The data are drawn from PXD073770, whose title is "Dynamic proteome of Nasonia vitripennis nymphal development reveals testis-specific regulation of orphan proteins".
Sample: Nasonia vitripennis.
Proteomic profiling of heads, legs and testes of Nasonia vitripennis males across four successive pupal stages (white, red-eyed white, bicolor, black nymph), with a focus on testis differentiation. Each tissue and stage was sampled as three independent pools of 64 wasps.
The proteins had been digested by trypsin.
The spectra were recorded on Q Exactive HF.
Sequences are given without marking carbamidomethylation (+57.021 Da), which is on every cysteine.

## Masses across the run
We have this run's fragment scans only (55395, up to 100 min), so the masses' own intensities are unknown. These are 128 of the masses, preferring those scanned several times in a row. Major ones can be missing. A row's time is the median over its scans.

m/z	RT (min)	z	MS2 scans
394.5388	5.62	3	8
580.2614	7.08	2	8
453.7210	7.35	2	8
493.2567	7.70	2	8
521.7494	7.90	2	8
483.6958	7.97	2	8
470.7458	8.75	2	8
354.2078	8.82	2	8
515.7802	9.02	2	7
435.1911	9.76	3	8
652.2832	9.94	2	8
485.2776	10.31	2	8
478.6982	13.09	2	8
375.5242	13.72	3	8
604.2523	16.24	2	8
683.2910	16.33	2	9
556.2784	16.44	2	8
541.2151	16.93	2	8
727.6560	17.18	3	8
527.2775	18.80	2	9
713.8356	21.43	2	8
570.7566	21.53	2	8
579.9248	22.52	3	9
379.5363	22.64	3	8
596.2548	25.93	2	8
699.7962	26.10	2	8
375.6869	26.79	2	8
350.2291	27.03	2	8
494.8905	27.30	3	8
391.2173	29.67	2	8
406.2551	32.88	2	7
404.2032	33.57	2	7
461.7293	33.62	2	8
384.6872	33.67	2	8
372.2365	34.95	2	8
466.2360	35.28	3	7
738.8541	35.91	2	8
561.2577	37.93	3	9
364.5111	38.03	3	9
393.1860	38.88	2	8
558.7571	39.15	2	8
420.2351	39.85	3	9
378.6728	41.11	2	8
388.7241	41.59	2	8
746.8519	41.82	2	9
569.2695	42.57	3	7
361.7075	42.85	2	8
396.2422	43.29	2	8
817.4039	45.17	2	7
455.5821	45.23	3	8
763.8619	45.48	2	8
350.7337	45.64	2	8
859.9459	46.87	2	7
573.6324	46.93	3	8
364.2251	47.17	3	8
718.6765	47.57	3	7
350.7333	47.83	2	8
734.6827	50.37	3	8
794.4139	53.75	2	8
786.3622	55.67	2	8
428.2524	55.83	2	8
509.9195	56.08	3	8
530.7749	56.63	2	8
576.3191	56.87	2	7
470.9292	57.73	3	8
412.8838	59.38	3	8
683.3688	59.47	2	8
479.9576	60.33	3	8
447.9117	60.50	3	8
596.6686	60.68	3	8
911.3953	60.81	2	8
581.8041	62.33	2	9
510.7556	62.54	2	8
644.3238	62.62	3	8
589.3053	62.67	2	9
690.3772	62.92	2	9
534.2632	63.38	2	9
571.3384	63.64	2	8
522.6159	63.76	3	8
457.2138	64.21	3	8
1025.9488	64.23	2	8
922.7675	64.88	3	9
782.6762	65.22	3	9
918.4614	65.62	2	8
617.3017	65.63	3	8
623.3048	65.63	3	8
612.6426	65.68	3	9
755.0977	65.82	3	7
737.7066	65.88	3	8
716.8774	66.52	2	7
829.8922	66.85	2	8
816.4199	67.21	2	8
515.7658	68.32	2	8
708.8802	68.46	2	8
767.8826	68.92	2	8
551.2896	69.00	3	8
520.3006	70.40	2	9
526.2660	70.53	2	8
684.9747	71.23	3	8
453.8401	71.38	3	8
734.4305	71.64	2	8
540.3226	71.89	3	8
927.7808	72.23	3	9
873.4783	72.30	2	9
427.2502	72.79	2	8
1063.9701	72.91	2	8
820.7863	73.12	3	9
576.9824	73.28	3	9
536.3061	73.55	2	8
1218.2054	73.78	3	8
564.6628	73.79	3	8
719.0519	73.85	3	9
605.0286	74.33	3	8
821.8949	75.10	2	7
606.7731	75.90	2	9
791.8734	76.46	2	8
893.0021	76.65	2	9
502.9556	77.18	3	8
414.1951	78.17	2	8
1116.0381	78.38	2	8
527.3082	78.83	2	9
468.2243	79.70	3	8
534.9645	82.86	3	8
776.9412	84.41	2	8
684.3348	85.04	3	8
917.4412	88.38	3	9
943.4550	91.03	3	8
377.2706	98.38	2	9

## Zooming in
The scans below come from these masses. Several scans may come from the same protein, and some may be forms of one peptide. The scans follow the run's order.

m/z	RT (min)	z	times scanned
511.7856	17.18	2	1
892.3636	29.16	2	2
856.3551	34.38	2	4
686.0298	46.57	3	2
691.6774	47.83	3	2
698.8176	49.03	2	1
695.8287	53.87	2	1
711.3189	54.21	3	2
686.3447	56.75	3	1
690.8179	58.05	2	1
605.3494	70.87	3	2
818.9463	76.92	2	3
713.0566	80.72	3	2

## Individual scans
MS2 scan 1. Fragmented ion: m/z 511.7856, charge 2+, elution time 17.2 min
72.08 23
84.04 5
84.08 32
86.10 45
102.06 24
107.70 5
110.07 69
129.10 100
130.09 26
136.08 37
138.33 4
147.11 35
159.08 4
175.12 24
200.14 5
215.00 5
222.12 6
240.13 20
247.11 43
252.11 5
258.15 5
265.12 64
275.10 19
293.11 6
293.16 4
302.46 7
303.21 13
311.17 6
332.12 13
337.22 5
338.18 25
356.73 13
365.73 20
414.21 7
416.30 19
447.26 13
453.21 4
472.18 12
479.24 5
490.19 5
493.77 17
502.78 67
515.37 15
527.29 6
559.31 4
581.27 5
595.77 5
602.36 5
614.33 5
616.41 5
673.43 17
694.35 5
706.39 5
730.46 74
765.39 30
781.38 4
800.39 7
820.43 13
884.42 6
Hits:
- EYGGTVIRK, probability 0.99
Protein: GMP synthase (glutamine-hydrolyzing) (A0A7M7QSJ6)
What each peak is: {"y1-H2O": 129.10, "y7": 730.46, "precursor-H2O(2+)": 502.78, "a2": 265.12, "imm L/I": 86.10, "imm Y": 136.08, "y1": 147.11, "imm K-NH3": 84.08, "y1-NH3": 130.09, "a1": 102.06, "imm V": 72.08, "internal GTV-H2O": 240.13, "y7(2+)": 365.73, "b2-H2O": 275.10, "y3": 416.30, "y6": 673.43, "y4": 515.37, "y8(2+)": 447.26, "y2": 303.21, "b3-H2O": 332.12, "y7-H2O(2+)": 356.73, "b2": 293.11, "internal GTV": 258.15, "y6(2+)": 337.22, "y5": 616.41, "b5-H2O": 490.19, "imm E-H2O": 84.04, "internal GT": 159.08}

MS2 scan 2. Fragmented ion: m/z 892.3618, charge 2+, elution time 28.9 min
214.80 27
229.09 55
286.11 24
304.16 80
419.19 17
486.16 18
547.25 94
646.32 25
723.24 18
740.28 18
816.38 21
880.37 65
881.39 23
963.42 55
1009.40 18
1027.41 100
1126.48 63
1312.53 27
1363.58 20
Hits:
- NNGADDAVM[+15.9949]SM[+15.9949]VGADER, probability 0.99
Protein: GMP synthase (glutamine-hydrolyzing) (A0A7M7QSJ6)
What each peak is: {"y9": 1027.41, "y5": 547.25, "y2": 304.16, "y8": 880.37, "y10": 1126.48, "y9-CH4SO": 963.42, "b2": 229.09, "y12": 1312.53, "y6": 646.32, "b3": 286.11, "y8-CH4SO": 816.38, "b8-NH3": 740.28, "y9-H2O": 1009.40, "y3": 419.19}

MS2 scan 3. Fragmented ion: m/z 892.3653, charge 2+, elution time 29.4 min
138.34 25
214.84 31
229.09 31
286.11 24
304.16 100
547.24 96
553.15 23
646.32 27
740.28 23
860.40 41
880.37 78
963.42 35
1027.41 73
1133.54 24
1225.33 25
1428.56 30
The same precursor as scan 2. The peaks in common include that scan's b2, b3, y2, y5, y6, y8 and y9.
Hits:
- NNGADDAVM[+15.9949]SM[+15.9949]VGADER, probability 0.90
Protein: GMP synthase (glutamine-hydrolyzing) (A0A7M7QSJ6)
What each peak is: {"y2": 304.16, "y5": 547.24, "y8": 880.37, "y9": 1027.41, "y9-CH4SO": 963.42, "b2": 229.09, "y6": 646.32, "b3": 286.11, "b8-NH3": 740.28}

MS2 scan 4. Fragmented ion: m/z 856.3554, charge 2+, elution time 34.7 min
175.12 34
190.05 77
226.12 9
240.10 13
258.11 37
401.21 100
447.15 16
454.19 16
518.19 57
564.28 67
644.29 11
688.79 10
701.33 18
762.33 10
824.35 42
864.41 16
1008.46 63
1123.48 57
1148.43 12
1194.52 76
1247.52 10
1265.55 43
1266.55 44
Hits:
- [+42.0106]-M[+15.9949]EQAADGSYHYPER, probability 0.99
Protein: GMP synthase (glutamine-hydrolyzing) (A0A7M7QSJ6)
What each peak is: {"y3": 401.21, "b1": 190.05, "y10": 1194.52, "y4": 564.28, "y8": 1008.46, "b4": 518.19, "y9": 1123.48, "y11 M+1": 1266.55, "y11": 1265.55, "precursor-CH4SO(2+)": 824.35, "internal EQ": 258.11, "y1": 175.12, "y5": 701.33, "y6": 864.41, "b3": 447.15, "b4-CH4SO": 454.19, "internal EQ-H2O": 240.10, "b10": 1148.43, "y12-NH3(2+)": 688.79}

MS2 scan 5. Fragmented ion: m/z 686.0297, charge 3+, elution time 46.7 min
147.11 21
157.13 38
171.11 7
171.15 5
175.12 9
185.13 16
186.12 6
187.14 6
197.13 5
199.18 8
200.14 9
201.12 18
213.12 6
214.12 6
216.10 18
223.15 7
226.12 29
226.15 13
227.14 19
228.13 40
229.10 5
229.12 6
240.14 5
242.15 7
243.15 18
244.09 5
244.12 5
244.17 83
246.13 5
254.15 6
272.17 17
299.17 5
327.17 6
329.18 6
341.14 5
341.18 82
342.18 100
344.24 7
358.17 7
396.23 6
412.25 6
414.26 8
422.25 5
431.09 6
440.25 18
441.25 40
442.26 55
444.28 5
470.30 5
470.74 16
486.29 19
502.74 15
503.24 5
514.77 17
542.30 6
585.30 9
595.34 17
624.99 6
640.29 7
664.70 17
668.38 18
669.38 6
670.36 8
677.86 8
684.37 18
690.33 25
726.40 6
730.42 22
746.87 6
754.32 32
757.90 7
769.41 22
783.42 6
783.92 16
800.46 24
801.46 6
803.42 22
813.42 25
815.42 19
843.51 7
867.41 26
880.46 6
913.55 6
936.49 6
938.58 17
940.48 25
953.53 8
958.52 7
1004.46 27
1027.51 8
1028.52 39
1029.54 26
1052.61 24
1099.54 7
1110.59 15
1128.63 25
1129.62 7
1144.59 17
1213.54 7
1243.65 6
Hits:
- ALNKDQVIAVHINNGFM[+15.9949]R, probability 0.99
Protein: GMP synthase (glutamine-hydrolyzing) (A0A7M7QSJ6)
What each peak is: {"a2": 157.13, "y6": 754.32, "y8": 1004.46, "y7": 867.41, "y6-CH4SO": 690.33, "b10": 1052.61, "b7": 769.41, "y7-CH4SO": 803.42, "y14(2+)": 815.42, "b11(2+)": 595.34, "precursor-CH4SO(3+)": 664.70, "y8-CH4SO(2+)": 470.74, "b2": 185.13, "y8(2+)": 502.74, "y10-CH4SO": 1110.59, "y1": 175.12, "b9": 953.53, "b6": 670.36, "y5": 640.29, "y13(2+)": 757.90, "b5": 542.30, "y16(2+)": 936.49, "b6-NH3(2+)": 327.17, "b3": 299.17}

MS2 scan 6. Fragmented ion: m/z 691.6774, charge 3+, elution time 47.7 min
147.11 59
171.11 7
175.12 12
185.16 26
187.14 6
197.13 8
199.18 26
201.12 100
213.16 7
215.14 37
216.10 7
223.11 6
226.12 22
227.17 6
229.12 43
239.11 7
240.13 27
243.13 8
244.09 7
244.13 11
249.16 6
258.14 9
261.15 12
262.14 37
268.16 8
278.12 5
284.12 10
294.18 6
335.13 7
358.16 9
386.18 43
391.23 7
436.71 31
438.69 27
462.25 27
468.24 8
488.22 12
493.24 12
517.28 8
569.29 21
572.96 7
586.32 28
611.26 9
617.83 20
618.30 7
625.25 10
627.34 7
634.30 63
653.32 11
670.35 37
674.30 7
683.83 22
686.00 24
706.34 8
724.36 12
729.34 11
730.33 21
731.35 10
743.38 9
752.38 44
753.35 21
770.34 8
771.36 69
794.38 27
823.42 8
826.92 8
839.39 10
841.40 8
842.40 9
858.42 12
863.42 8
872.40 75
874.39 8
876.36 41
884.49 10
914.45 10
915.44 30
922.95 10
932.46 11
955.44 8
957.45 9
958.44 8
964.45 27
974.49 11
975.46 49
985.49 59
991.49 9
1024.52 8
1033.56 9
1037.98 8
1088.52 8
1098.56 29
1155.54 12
Hits:
- DLEKDQM[+15.9949]VLLTHGDSIDK, probability 0.99
Protein: GMP synthase (glutamine-hydrolyzing) (A0A7M7QSJ6)
What each peak is: {"a2": 201.12, "y8": 872.40, "y7": 771.36, "y6": 634.30, "y9": 985.49, "y1": 147.11, "b8": 975.46, "y7(2+)": 386.18, "b2": 229.12, "b7": 876.36, "internal LT": 215.14, "y2": 262.14, "y8(2+)": 436.71, "y10": 1098.56, "y14(2+)": 794.38, "b7(2+)": 438.69, "y4": 462.25, "internal EK-H2O": 240.13, "internal LL-CO": 199.18, "internal VL-CO": 185.16, "precursor-NH3(3+)": 686.00, "y7-H2O": 753.35, "y9(2+)": 493.24, "y15(2+)": 858.42, "b8(2+)": 488.22, "b6": 729.34, "y2-H2O": 244.13, "y16-NH3(2+)": 914.45, "y16(2+)": 922.95, "internal EK": 258.14, "b3": 358.16, "b8-H2O": 957.45, "b4-H2O": 468.24, "b9": 1088.52, "internal LT-H2O": 197.13, "b9-CH4SO": 1024.52, "b15-NH3(2+)": 841.40, "b17-NH3(2+)": 955.44, "internal LE": 243.13, "internal VL": 213.16, "internal TH": 239.11, "internal LT-CO": 187.14, "internal LL": 227.17}

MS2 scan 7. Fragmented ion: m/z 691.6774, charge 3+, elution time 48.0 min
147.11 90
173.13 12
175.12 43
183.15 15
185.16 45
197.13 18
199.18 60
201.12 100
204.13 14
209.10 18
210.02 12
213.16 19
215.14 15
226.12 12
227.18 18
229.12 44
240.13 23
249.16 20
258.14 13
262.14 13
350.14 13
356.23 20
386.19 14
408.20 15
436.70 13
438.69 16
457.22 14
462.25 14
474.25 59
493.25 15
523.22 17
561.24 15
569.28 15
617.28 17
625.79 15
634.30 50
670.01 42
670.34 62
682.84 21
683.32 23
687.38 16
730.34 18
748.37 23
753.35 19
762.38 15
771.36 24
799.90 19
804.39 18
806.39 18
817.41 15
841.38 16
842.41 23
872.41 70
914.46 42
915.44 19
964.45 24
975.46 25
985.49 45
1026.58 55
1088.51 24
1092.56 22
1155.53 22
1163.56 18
The same precursor as scan 6 and at about the same time. The peaks in common include that scan's y4, y6, y7, y7(2+), y8, y8(2+), y9 and y9(2+).
Hits:
- DLEKDQM[+15.9949]VLLTHGDSIDK, probability 0.99
Protein: GMP synthase (glutamine-hydrolyzing) (A0A7M7QSJ6)
What each peak is: {"a2": 201.12, "y1": 147.11, "y8": 872.41, "precursor-CH4SO(3+)": 670.34, "internal LL-CO": 199.18, "y6": 634.30, "internal VL-CO": 185.16, "y9": 985.49, "b2": 229.12, "b8": 975.46, "y7": 771.36, "b9": 1088.51, "internal EK-H2O": 240.13, "y7-H2O": 753.35, "internal VL": 213.16, "b14(2+)": 806.39, "internal LL": 227.18, "internal LT-H2O": 197.13, "y6-NH3": 617.28, "b7(2+)": 438.69, "b15-NH3(2+)": 841.38, "y9(2+)": 493.25, "internal LT": 215.14, "y4": 462.25, "y7(2+)": 386.19, "y2": 262.14, "internal EK": 258.14, "y8(2+)": 436.70}

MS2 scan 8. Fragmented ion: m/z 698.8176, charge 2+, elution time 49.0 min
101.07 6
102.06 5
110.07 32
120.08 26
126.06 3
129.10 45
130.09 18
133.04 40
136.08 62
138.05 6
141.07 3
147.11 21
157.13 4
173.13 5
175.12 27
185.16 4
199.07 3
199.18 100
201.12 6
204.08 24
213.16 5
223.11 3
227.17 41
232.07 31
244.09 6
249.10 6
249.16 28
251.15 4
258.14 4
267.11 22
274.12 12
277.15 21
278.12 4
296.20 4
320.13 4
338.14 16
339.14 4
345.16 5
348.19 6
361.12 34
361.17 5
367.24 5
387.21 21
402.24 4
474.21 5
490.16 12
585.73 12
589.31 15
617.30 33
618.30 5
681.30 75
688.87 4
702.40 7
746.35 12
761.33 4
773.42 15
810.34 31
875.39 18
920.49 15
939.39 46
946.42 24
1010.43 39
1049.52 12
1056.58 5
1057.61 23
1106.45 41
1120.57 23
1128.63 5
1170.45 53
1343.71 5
Hits:
- IICAEEPFM[+15.9949]DR, probability 0.99
Protein: GMP synthase (glutamine-hydrolyzing) (A0A7M7QSJ6)
What each peak is: {"a2": 199.18, "y5": 681.30, "y9": 1170.45, "y7": 939.39, "y9-CH4SO": 1106.45, "b2": 227.17, "imm C(cam)": 133.04, "y8": 1010.43, "internal CAE": 361.12, "y5-CH4SO": 617.30, "y6": 810.34, "y1": 175.12, "imm F": 120.08, "y8-CH4SO": 946.42, "b3": 387.21, "y7-CH4SO": 875.39, "y6-CH4SO": 746.35, "internal CAEE": 490.16, "y9(2+)": 585.73, "imm E": 102.06, "internal ICA": 345.16}

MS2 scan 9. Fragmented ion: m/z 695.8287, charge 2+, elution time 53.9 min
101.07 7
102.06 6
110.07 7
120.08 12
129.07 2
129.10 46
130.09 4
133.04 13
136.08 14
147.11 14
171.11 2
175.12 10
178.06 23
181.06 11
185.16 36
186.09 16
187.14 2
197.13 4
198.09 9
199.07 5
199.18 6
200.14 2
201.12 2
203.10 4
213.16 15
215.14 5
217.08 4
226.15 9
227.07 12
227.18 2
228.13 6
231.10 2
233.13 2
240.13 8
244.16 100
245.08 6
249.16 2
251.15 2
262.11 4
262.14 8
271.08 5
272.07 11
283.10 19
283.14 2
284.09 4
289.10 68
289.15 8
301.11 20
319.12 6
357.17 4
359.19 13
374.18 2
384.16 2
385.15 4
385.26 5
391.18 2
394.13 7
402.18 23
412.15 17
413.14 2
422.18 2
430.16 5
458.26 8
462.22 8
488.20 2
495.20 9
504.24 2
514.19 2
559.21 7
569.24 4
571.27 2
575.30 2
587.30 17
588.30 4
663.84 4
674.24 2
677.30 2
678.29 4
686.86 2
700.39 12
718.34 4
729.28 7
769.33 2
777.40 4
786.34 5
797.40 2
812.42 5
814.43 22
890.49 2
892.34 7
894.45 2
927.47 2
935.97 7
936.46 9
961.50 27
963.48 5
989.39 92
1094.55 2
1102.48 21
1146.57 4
Hits:
- EDGQFNIEVDPK, probability 0.99
Protein: GMP synthase (glutamine-hydrolyzing) (A0A7M7QSJ6)
What each peak is: {"y2": 244.16, "y1-H2O": 129.10, "y8": 961.50, "y7": 814.43, "internal DGQ": 301.11, "y5": 587.30, "b4-H2O": 412.15, "y1": 147.11, "y3": 359.19, "imm F": 120.08, "b2-H2O": 227.07, "y6": 700.39, "y2-H2O": 226.15, "y4": 458.26, "imm Q": 101.07, "a1": 102.06, "b2": 245.08, "b7-H2O": 786.34, "b4": 430.16, "a2": 217.08, "y10": 1146.57, "y1-NH3": 130.09, "b3-H2O": 284.09, "y7-NH3": 797.40, "internal FNIE": 504.24, "b6-NH3": 674.24}
Likely interfering peptide: VLTEQEIDKHLTTIAEKD, 3+, precursor 695.04. Ions: b2 213.16, y3 391.18, y4 462.22, y5 575.30, y7 777.40, y8 890.49

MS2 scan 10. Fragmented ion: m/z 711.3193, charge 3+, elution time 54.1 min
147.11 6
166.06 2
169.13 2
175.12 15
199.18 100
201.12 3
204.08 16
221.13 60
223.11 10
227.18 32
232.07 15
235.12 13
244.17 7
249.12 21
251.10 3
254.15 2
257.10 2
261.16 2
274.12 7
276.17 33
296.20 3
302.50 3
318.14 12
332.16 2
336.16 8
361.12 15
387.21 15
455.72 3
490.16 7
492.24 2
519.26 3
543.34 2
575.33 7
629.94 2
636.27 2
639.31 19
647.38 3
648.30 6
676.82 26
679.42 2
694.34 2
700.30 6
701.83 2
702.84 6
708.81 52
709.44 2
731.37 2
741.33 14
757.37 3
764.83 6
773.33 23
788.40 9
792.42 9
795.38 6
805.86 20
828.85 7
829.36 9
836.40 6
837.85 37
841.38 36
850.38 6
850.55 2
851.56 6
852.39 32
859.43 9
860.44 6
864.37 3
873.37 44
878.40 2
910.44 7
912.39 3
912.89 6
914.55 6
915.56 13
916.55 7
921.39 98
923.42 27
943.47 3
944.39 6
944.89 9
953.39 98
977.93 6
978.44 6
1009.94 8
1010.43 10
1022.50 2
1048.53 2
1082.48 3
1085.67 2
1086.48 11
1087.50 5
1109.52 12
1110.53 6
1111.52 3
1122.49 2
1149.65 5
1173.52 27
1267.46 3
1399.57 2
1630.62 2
Relative to scan 8, the neutral mass is about 735.32 Da heavier. Recurring here: scan 8's b2, b3 and y1. Shifted by that mass, divided by the ion's charge: scan 8's y9(2+) to 953.39 (y15(2+) here).
Hits:
- IICAEEPFM[+15.9949]DRDFSETR, probability 0.99
Protein: GMP synthase (glutamine-hydrolyzing) (A0A7M7QSJ6)
What each peak is: {"a2": 199.18, "y15(2+)": 953.39, "y15-CH4SO(2+)": 921.39, "y11(2+)": 708.81, "y14(2+)": 873.37, "y13(2+)": 837.85, "y14-CH4SO(2+)": 841.38, "y2": 276.17, "b2": 227.18, "y11-CH4SO(2+)": 676.82, "y12(2+)": 773.33, "y13-CH4SO(2+)": 805.86, "y5": 639.31, "internal CA-CO": 204.08, "y1": 175.12, "internal CAE": 361.12, "b3": 387.21, "internal CA": 232.07, "y12-CH4SO(2+)": 741.33, "y15-NH3(2+)": 944.89, "y13-H2O(2+) M+1": 829.36, "y16(2+)": 1009.94, "internal CAEE": 490.16, "y7": 910.44, "internal IC": 274.12, "y13-H2O(2+)": 828.85, "b7-H2O": 795.38, "y15-H2O(2+)": 944.39, "y11-NH3(2+)": 700.30, "y16-CH4SO(2+)": 977.93, "y7(2+)": 455.72, "b14(2+)": 864.37, "y4": 492.24}
Likely interfering peptide: TFSYAGFEM[+15.9949]QPK, 2+, precursor 711.32. Ions: y1 147.11, y2 244.17, b2 249.12, b3 336.16, y4 519.26, y5 648.30, y7 852.39, y8 923.42, y10 1173.52

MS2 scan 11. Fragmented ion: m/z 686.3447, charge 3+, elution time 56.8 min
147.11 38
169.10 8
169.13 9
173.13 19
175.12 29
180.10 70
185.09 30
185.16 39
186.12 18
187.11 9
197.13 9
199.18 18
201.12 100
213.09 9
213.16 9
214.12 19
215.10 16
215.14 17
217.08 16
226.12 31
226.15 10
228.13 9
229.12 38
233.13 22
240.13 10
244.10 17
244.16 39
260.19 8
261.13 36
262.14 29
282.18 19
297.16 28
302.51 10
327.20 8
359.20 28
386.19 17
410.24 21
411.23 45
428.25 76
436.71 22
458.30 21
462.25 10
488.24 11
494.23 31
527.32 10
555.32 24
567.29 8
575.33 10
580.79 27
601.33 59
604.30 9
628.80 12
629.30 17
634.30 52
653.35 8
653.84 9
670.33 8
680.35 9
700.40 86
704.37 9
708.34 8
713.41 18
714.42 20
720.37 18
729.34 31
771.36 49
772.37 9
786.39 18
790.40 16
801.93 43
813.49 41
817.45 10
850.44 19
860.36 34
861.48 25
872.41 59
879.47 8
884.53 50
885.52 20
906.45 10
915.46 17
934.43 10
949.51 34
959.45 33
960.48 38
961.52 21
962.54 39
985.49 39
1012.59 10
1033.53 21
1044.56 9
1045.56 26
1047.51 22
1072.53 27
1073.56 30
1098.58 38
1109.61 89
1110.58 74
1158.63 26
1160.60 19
Compared with scan 6, the neutral mass is about 16.00 Da lighter. Shared peaks include scan 6's y4, y6, y7, y7(2+), y8, y8(2+), y9 and y10. Shifted by that mass, divided by the ion's charge: scan 6's b8 to 959.45, b9 to 1072.53, y14(2+) to 786.39, y15(2+) to 850.44.
Hits:
- DLEKDQMVLLTHGDSIDK, probability 0.99
Protein: GMP synthase (glutamine-hydrolyzing) (A0A7M7QSJ6)
What each peak is: {"a2": 201.12, "y8": 872.41, "y6": 634.30, "y7": 771.36, "y9": 985.49, "b2": 229.12, "y1": 147.11, "y10": 1098.58, "b8": 959.45, "b6": 729.34, "y2": 262.14, "b9": 1072.53, "y8(2+)": 436.71, "y15(2+)": 850.44, "y14(2+)": 786.39, "y7(2+)": 386.19, "y16-NH3(2+)": 906.45, "y4": 462.25, "precursor-H2O(3+)": 680.35, "y15(3+)": 567.29}
Likely interfering peptide: VDLKPPNNAPQAIVIEPSR, 3+, precursor 686.72. Ions: y1 175.12, b2 215.10, y3 359.20, y4 488.24, y5 601.33, y6 700.40, b9 949.51

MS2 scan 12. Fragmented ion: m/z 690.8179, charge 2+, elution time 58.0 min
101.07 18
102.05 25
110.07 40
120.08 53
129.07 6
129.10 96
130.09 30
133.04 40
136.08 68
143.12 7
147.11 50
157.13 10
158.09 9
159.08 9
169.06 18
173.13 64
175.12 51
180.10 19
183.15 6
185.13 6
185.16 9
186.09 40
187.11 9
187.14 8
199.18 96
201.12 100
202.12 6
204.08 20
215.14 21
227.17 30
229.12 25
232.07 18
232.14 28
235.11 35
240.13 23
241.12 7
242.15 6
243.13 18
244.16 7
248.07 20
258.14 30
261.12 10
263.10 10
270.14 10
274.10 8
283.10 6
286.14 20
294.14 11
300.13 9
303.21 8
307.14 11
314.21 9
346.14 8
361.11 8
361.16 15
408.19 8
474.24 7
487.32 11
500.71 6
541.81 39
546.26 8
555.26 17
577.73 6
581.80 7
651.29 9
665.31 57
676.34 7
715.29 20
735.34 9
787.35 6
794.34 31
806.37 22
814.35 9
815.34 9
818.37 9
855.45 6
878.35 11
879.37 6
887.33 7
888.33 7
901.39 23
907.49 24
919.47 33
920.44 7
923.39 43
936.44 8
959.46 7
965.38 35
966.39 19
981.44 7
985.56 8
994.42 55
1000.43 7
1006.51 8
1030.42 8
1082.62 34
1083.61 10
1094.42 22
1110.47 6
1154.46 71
Compared with scan 8, the neutral mass is about 16.00 Da lighter. Shared peaks include that scan's b2 and y1. Moved by the same mass: that scan's y5 to 665.31, y6 to 794.34, y7 to 923.39, y8 to 994.42, y9 to 1154.46.
Hits:
- IICAEEPFMDR, probability 0.99
Protein: GMP synthase (glutamine-hydrolyzing) (A0A7M7QSJ6)
What each peak is: {"a2": 199.18, "y9": 1154.46, "y5": 665.31, "y8": 994.42, "imm F": 120.08, "y1": 175.12, "y7": 923.39, "imm C(cam)": 133.04, "y6": 794.34, "b2": 227.17, "imm E": 102.05, "y1-NH3": 158.09, "y9(2+)": 577.73}

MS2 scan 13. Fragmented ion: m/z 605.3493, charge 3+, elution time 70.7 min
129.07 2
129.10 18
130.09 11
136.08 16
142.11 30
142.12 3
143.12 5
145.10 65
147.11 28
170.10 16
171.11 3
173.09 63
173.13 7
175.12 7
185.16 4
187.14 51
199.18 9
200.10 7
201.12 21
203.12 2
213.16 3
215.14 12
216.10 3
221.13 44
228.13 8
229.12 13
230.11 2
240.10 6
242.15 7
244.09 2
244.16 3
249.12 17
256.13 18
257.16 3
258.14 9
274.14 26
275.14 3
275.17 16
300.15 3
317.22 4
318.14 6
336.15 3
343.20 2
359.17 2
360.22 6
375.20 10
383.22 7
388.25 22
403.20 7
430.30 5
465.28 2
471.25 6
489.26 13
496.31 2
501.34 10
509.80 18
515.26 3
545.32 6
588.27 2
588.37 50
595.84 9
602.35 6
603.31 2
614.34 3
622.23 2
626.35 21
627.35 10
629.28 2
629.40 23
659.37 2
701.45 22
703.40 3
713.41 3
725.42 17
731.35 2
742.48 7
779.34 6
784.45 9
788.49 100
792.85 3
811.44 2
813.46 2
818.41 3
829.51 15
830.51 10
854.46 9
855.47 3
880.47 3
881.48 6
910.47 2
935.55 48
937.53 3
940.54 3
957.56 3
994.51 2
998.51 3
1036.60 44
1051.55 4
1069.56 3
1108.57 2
Hits:
- KGETPLVEQSLAQIGIK at M+3, probability 0.90
Protein: GMP synthase (glutamine-hydrolyzing) (A0A7M7QSJ6)
What each peak is: {"y1": 147.11, "y6": 629.40, "b6": 626.35, "y1-H2O": 129.10, "b7": 725.42, "y8": 829.51, "y1-NH3": 130.09, "b12(2+)": 627.35, "b8": 854.46, "y7": 742.48, "y4": 430.30, "y3": 317.22, "b10-H2O": 1051.55, "y9": 957.56, "b10": 1069.56, "y9-NH3": 940.54, "y15(2+)": 813.46}

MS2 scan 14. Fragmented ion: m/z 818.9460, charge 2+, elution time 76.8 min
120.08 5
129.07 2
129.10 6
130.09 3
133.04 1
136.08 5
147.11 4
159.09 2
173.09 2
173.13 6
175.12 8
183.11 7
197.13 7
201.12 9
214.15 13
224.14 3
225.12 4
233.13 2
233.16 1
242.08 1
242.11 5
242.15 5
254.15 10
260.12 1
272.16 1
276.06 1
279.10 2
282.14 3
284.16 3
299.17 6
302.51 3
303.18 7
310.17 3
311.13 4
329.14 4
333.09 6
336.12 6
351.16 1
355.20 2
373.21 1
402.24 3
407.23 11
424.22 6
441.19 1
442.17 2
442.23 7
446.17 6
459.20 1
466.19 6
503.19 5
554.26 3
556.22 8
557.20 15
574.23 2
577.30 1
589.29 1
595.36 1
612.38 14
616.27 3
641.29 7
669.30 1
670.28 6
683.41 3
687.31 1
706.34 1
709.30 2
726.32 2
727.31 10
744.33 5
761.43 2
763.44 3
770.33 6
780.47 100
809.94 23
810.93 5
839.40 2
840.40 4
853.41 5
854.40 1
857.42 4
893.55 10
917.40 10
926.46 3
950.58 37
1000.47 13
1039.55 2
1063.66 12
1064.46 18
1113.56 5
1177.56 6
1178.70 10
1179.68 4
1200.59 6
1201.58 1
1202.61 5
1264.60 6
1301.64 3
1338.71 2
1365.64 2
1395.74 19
Hits:
- QLGCDLGLPAPLVQR, probability 0.99
Protein: GMP synthase (glutamine-hydrolyzing) (A0A7M7QSJ6)
What each peak is: {"y7": 780.47, "y9": 950.58, "precursor-H2O(2+)": 809.94, "y13": 1395.74, "b5-NH3": 557.20, "y5": 612.38, "a2": 214.15, "y10": 1063.66, "b7-NH3": 727.31, "y8": 893.55, "y11": 1178.70, "b5-H2O": 556.22, "y1": 175.12, "y2": 303.18, "internal LGCD": 446.17, "b3": 299.17, "internal GCD": 333.09, "b6-NH3": 670.28, "b2": 242.15, "b7": 744.33, "b8": 857.42, "b2-NH3": 225.12, "b2-H2O": 224.14, "y3": 402.24, "y7-NH3": 763.44, "y6": 683.41, "b3-NH3": 282.14, "b4-NH3": 442.17, "b5": 574.23, "y12": 1338.71, "b7-H2O": 726.32, "b8-H2O": 839.40, "imm C(cam)": 133.04, "y5-NH3": 595.36, "b6": 687.31, "b6-H2O": 669.30, "internal CD": 276.06, "b4-H2O": 441.19, "b4": 459.20}

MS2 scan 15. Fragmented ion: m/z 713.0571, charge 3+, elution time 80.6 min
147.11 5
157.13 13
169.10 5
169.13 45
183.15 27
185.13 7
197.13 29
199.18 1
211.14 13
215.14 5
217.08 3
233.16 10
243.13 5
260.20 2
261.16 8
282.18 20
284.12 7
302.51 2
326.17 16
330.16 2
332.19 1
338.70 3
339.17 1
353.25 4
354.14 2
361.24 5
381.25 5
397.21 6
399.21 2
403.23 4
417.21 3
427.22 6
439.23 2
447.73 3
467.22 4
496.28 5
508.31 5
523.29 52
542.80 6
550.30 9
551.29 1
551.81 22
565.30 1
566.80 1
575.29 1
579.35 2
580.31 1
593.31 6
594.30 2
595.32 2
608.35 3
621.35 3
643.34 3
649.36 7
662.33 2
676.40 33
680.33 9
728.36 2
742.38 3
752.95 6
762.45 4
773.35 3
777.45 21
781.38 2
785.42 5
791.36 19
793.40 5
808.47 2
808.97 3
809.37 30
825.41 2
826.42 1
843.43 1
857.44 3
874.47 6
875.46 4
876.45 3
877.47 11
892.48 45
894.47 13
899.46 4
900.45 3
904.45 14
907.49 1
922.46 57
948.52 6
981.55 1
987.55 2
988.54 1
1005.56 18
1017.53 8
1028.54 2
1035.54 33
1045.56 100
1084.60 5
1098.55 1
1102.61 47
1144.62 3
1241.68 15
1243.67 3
Hits:
- ELNVHSEILPLDTPAFTLK, probability 0.99
Protein: GMP synthase (glutamine-hydrolyzing) (A0A7M7QSJ6)
What each peak is: {"b8": 922.46, "y10": 1102.61, "y8": 892.48, "b9": 1035.54, "y6": 676.40, "b7": 809.37, "internal LP-CO": 183.15, "y10(2+)": 551.81, "y7": 777.45, "b7-H2O": 791.36, "y9": 1005.56, "internal PLD": 326.17, "b8-H2O": 904.45, "a8": 894.47, "internal LP": 211.14, "b6": 680.33, "b9-H2O": 1017.53, "internal PLDT": 427.22, "b5": 593.31, "y10-H2O(2+)": 542.80, "internal PA": 169.10, "y10-H2O": 1084.60, "b2": 243.13, "y3": 361.24, "a2": 215.14, "y1": 147.11, "y4": 508.31, "internal HSEI": 467.22, "y6(2+)": 338.70, "internal SE": 217.08, "internal TPAF": 417.21, "y11(2+)": 608.35, "internal HSE": 354.14, "internal SEI": 330.16, "a7": 781.38, "y5": 579.35, "y9-H2O": 987.55, "b6-H2O": 662.33, "y2": 260.20, "b10(2+)": 566.80, "b5-H2O": 575.29, "b3-H2O": 339.17, "a5": 565.30, "y9-NH3": 988.54}
Likely interfering peptide: ALPVPADIVFAANK, 2+, precursor 713.41. Ions: b2 185.13, b3 282.18, y3 332.19, b4 381.25, y4 403.23, y5 550.30, y6 649.36, y7 762.45, y8 877.47, y9 948.52, y10 1045.56, y12 1241.68

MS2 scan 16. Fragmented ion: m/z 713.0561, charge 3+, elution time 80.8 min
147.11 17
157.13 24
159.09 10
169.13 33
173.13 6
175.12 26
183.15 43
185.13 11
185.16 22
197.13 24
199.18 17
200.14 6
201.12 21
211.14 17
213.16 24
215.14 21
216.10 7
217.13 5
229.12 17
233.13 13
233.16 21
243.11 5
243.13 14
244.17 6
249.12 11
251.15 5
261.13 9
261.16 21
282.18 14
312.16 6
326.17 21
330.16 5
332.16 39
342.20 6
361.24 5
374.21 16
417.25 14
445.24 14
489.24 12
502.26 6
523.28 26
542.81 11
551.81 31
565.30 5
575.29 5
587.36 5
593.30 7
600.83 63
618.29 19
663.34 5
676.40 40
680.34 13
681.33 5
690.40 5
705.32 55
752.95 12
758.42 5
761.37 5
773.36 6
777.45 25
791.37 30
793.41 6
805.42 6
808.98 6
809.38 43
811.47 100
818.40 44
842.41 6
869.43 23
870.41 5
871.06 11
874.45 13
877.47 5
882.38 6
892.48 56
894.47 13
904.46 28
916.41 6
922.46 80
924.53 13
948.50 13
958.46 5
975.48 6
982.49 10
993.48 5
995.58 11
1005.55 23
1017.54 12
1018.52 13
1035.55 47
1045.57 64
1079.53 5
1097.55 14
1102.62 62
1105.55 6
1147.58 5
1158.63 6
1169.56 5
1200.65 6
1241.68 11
Same precursor as scan 15 and at about the same time. Recurring here: that scan's y1, y3, y6, y7, y8, y9, y10 and y10(2+).
Hits:
- ELNVHSEILPLDTPAFTLK, probability 0.99
Protein: GMP synthase (glutamine-hydrolyzing) (A0A7M7QSJ6)
What each peak is: {"b8": 922.46, "y10": 1102.62, "y8": 892.48, "b9": 1035.55, "b7": 809.38, "y6": 676.40, "b6-NH3(2+)": 332.16, "y10(2+)": 551.81, "b7-H2O": 791.37, "b8-H2O": 904.46, "y7": 777.45, "y9": 1005.55, "internal PLD": 326.17, "a2": 215.14, "y1": 147.11, "b2": 243.13, "a8": 894.47, "b9-NH3": 1018.52, "b6": 680.34, "b9-H2O": 1017.54, "y10-H2O(2+)": 542.81, "b5": 593.30, "internal SEI-H2O": 312.16, "internal SEI": 330.16, "y3": 361.24, "b5-H2O": 575.29}
Likely interfering peptide: ALPVPADIVFAANK, 2+, precursor 713.41. Ions: b2 185.13, b3 282.18, y8 877.47, y10 1045.57, y12 1241.68

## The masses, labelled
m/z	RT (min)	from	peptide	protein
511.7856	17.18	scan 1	EYGGTVIRK	GMP synthase (glutamine-hydrolyzing) (A0A7M7QSJ6)
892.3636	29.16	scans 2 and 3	NNGADDAVM[+15.9949]SM[+15.9949]VGADER	GMP synthase (glutamine-hydrolyzing) (A0A7M7QSJ6)
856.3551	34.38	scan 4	[+42.0106]-M[+15.9949]EQAADGSYHYPER	GMP synthase (glutamine-hydrolyzing) (A0A7M7QSJ6)
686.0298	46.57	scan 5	ALNKDQVIAVHINNGFM[+15.9949]R	GMP synthase (glutamine-hydrolyzing) (A0A7M7QSJ6)
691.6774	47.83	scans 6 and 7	DLEKDQM[+15.9949]VLLTHGDSIDK	GMP synthase (glutamine-hydrolyzing) (A0A7M7QSJ6)
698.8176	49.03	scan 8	IICAEEPFM[+15.9949]DR	GMP synthase (glutamine-hydrolyzing) (A0A7M7QSJ6)
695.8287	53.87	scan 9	EDGQFNIEVDPK	GMP synthase (glutamine-hydrolyzing) (A0A7M7QSJ6)
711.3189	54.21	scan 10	IICAEEPFM[+15.9949]DRDFSETR	GMP synthase (glutamine-hydrolyzing) (A0A7M7QSJ6)
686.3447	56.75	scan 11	DLEKDQMVLLTHGDSIDK	GMP synthase (glutamine-hydrolyzing) (A0A7M7QSJ6)
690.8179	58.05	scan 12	IICAEEPFMDR	GMP synthase (glutamine-hydrolyzing) (A0A7M7QSJ6)
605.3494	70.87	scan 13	KGETPLVEQSLAQIGIK at M+3	GMP synthase (glutamine-hydrolyzing) (A0A7M7QSJ6)
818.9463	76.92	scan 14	QLGCDLGLPAPLVQR	GMP synthase (glutamine-hydrolyzing) (A0A7M7QSJ6)
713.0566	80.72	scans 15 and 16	ELNVHSEILPLDTPAFTLK	GMP synthase (glutamine-hydrolyzing) (A0A7M7QSJ6)

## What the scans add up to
- Scans 1, 2, 3, 4, 5, 6, 7, 8, 9, 10, 11, 12, 13, 14, 15 and 16: 11 peptides of GMP synthase (glutamine-hydrolyzing) (A0A7M7QSJ6). These scans cover residues 1-31, 51-69, 117-125, 129-140, 146-163, 263-297, 458-472 and 484-500 of its 734 residues.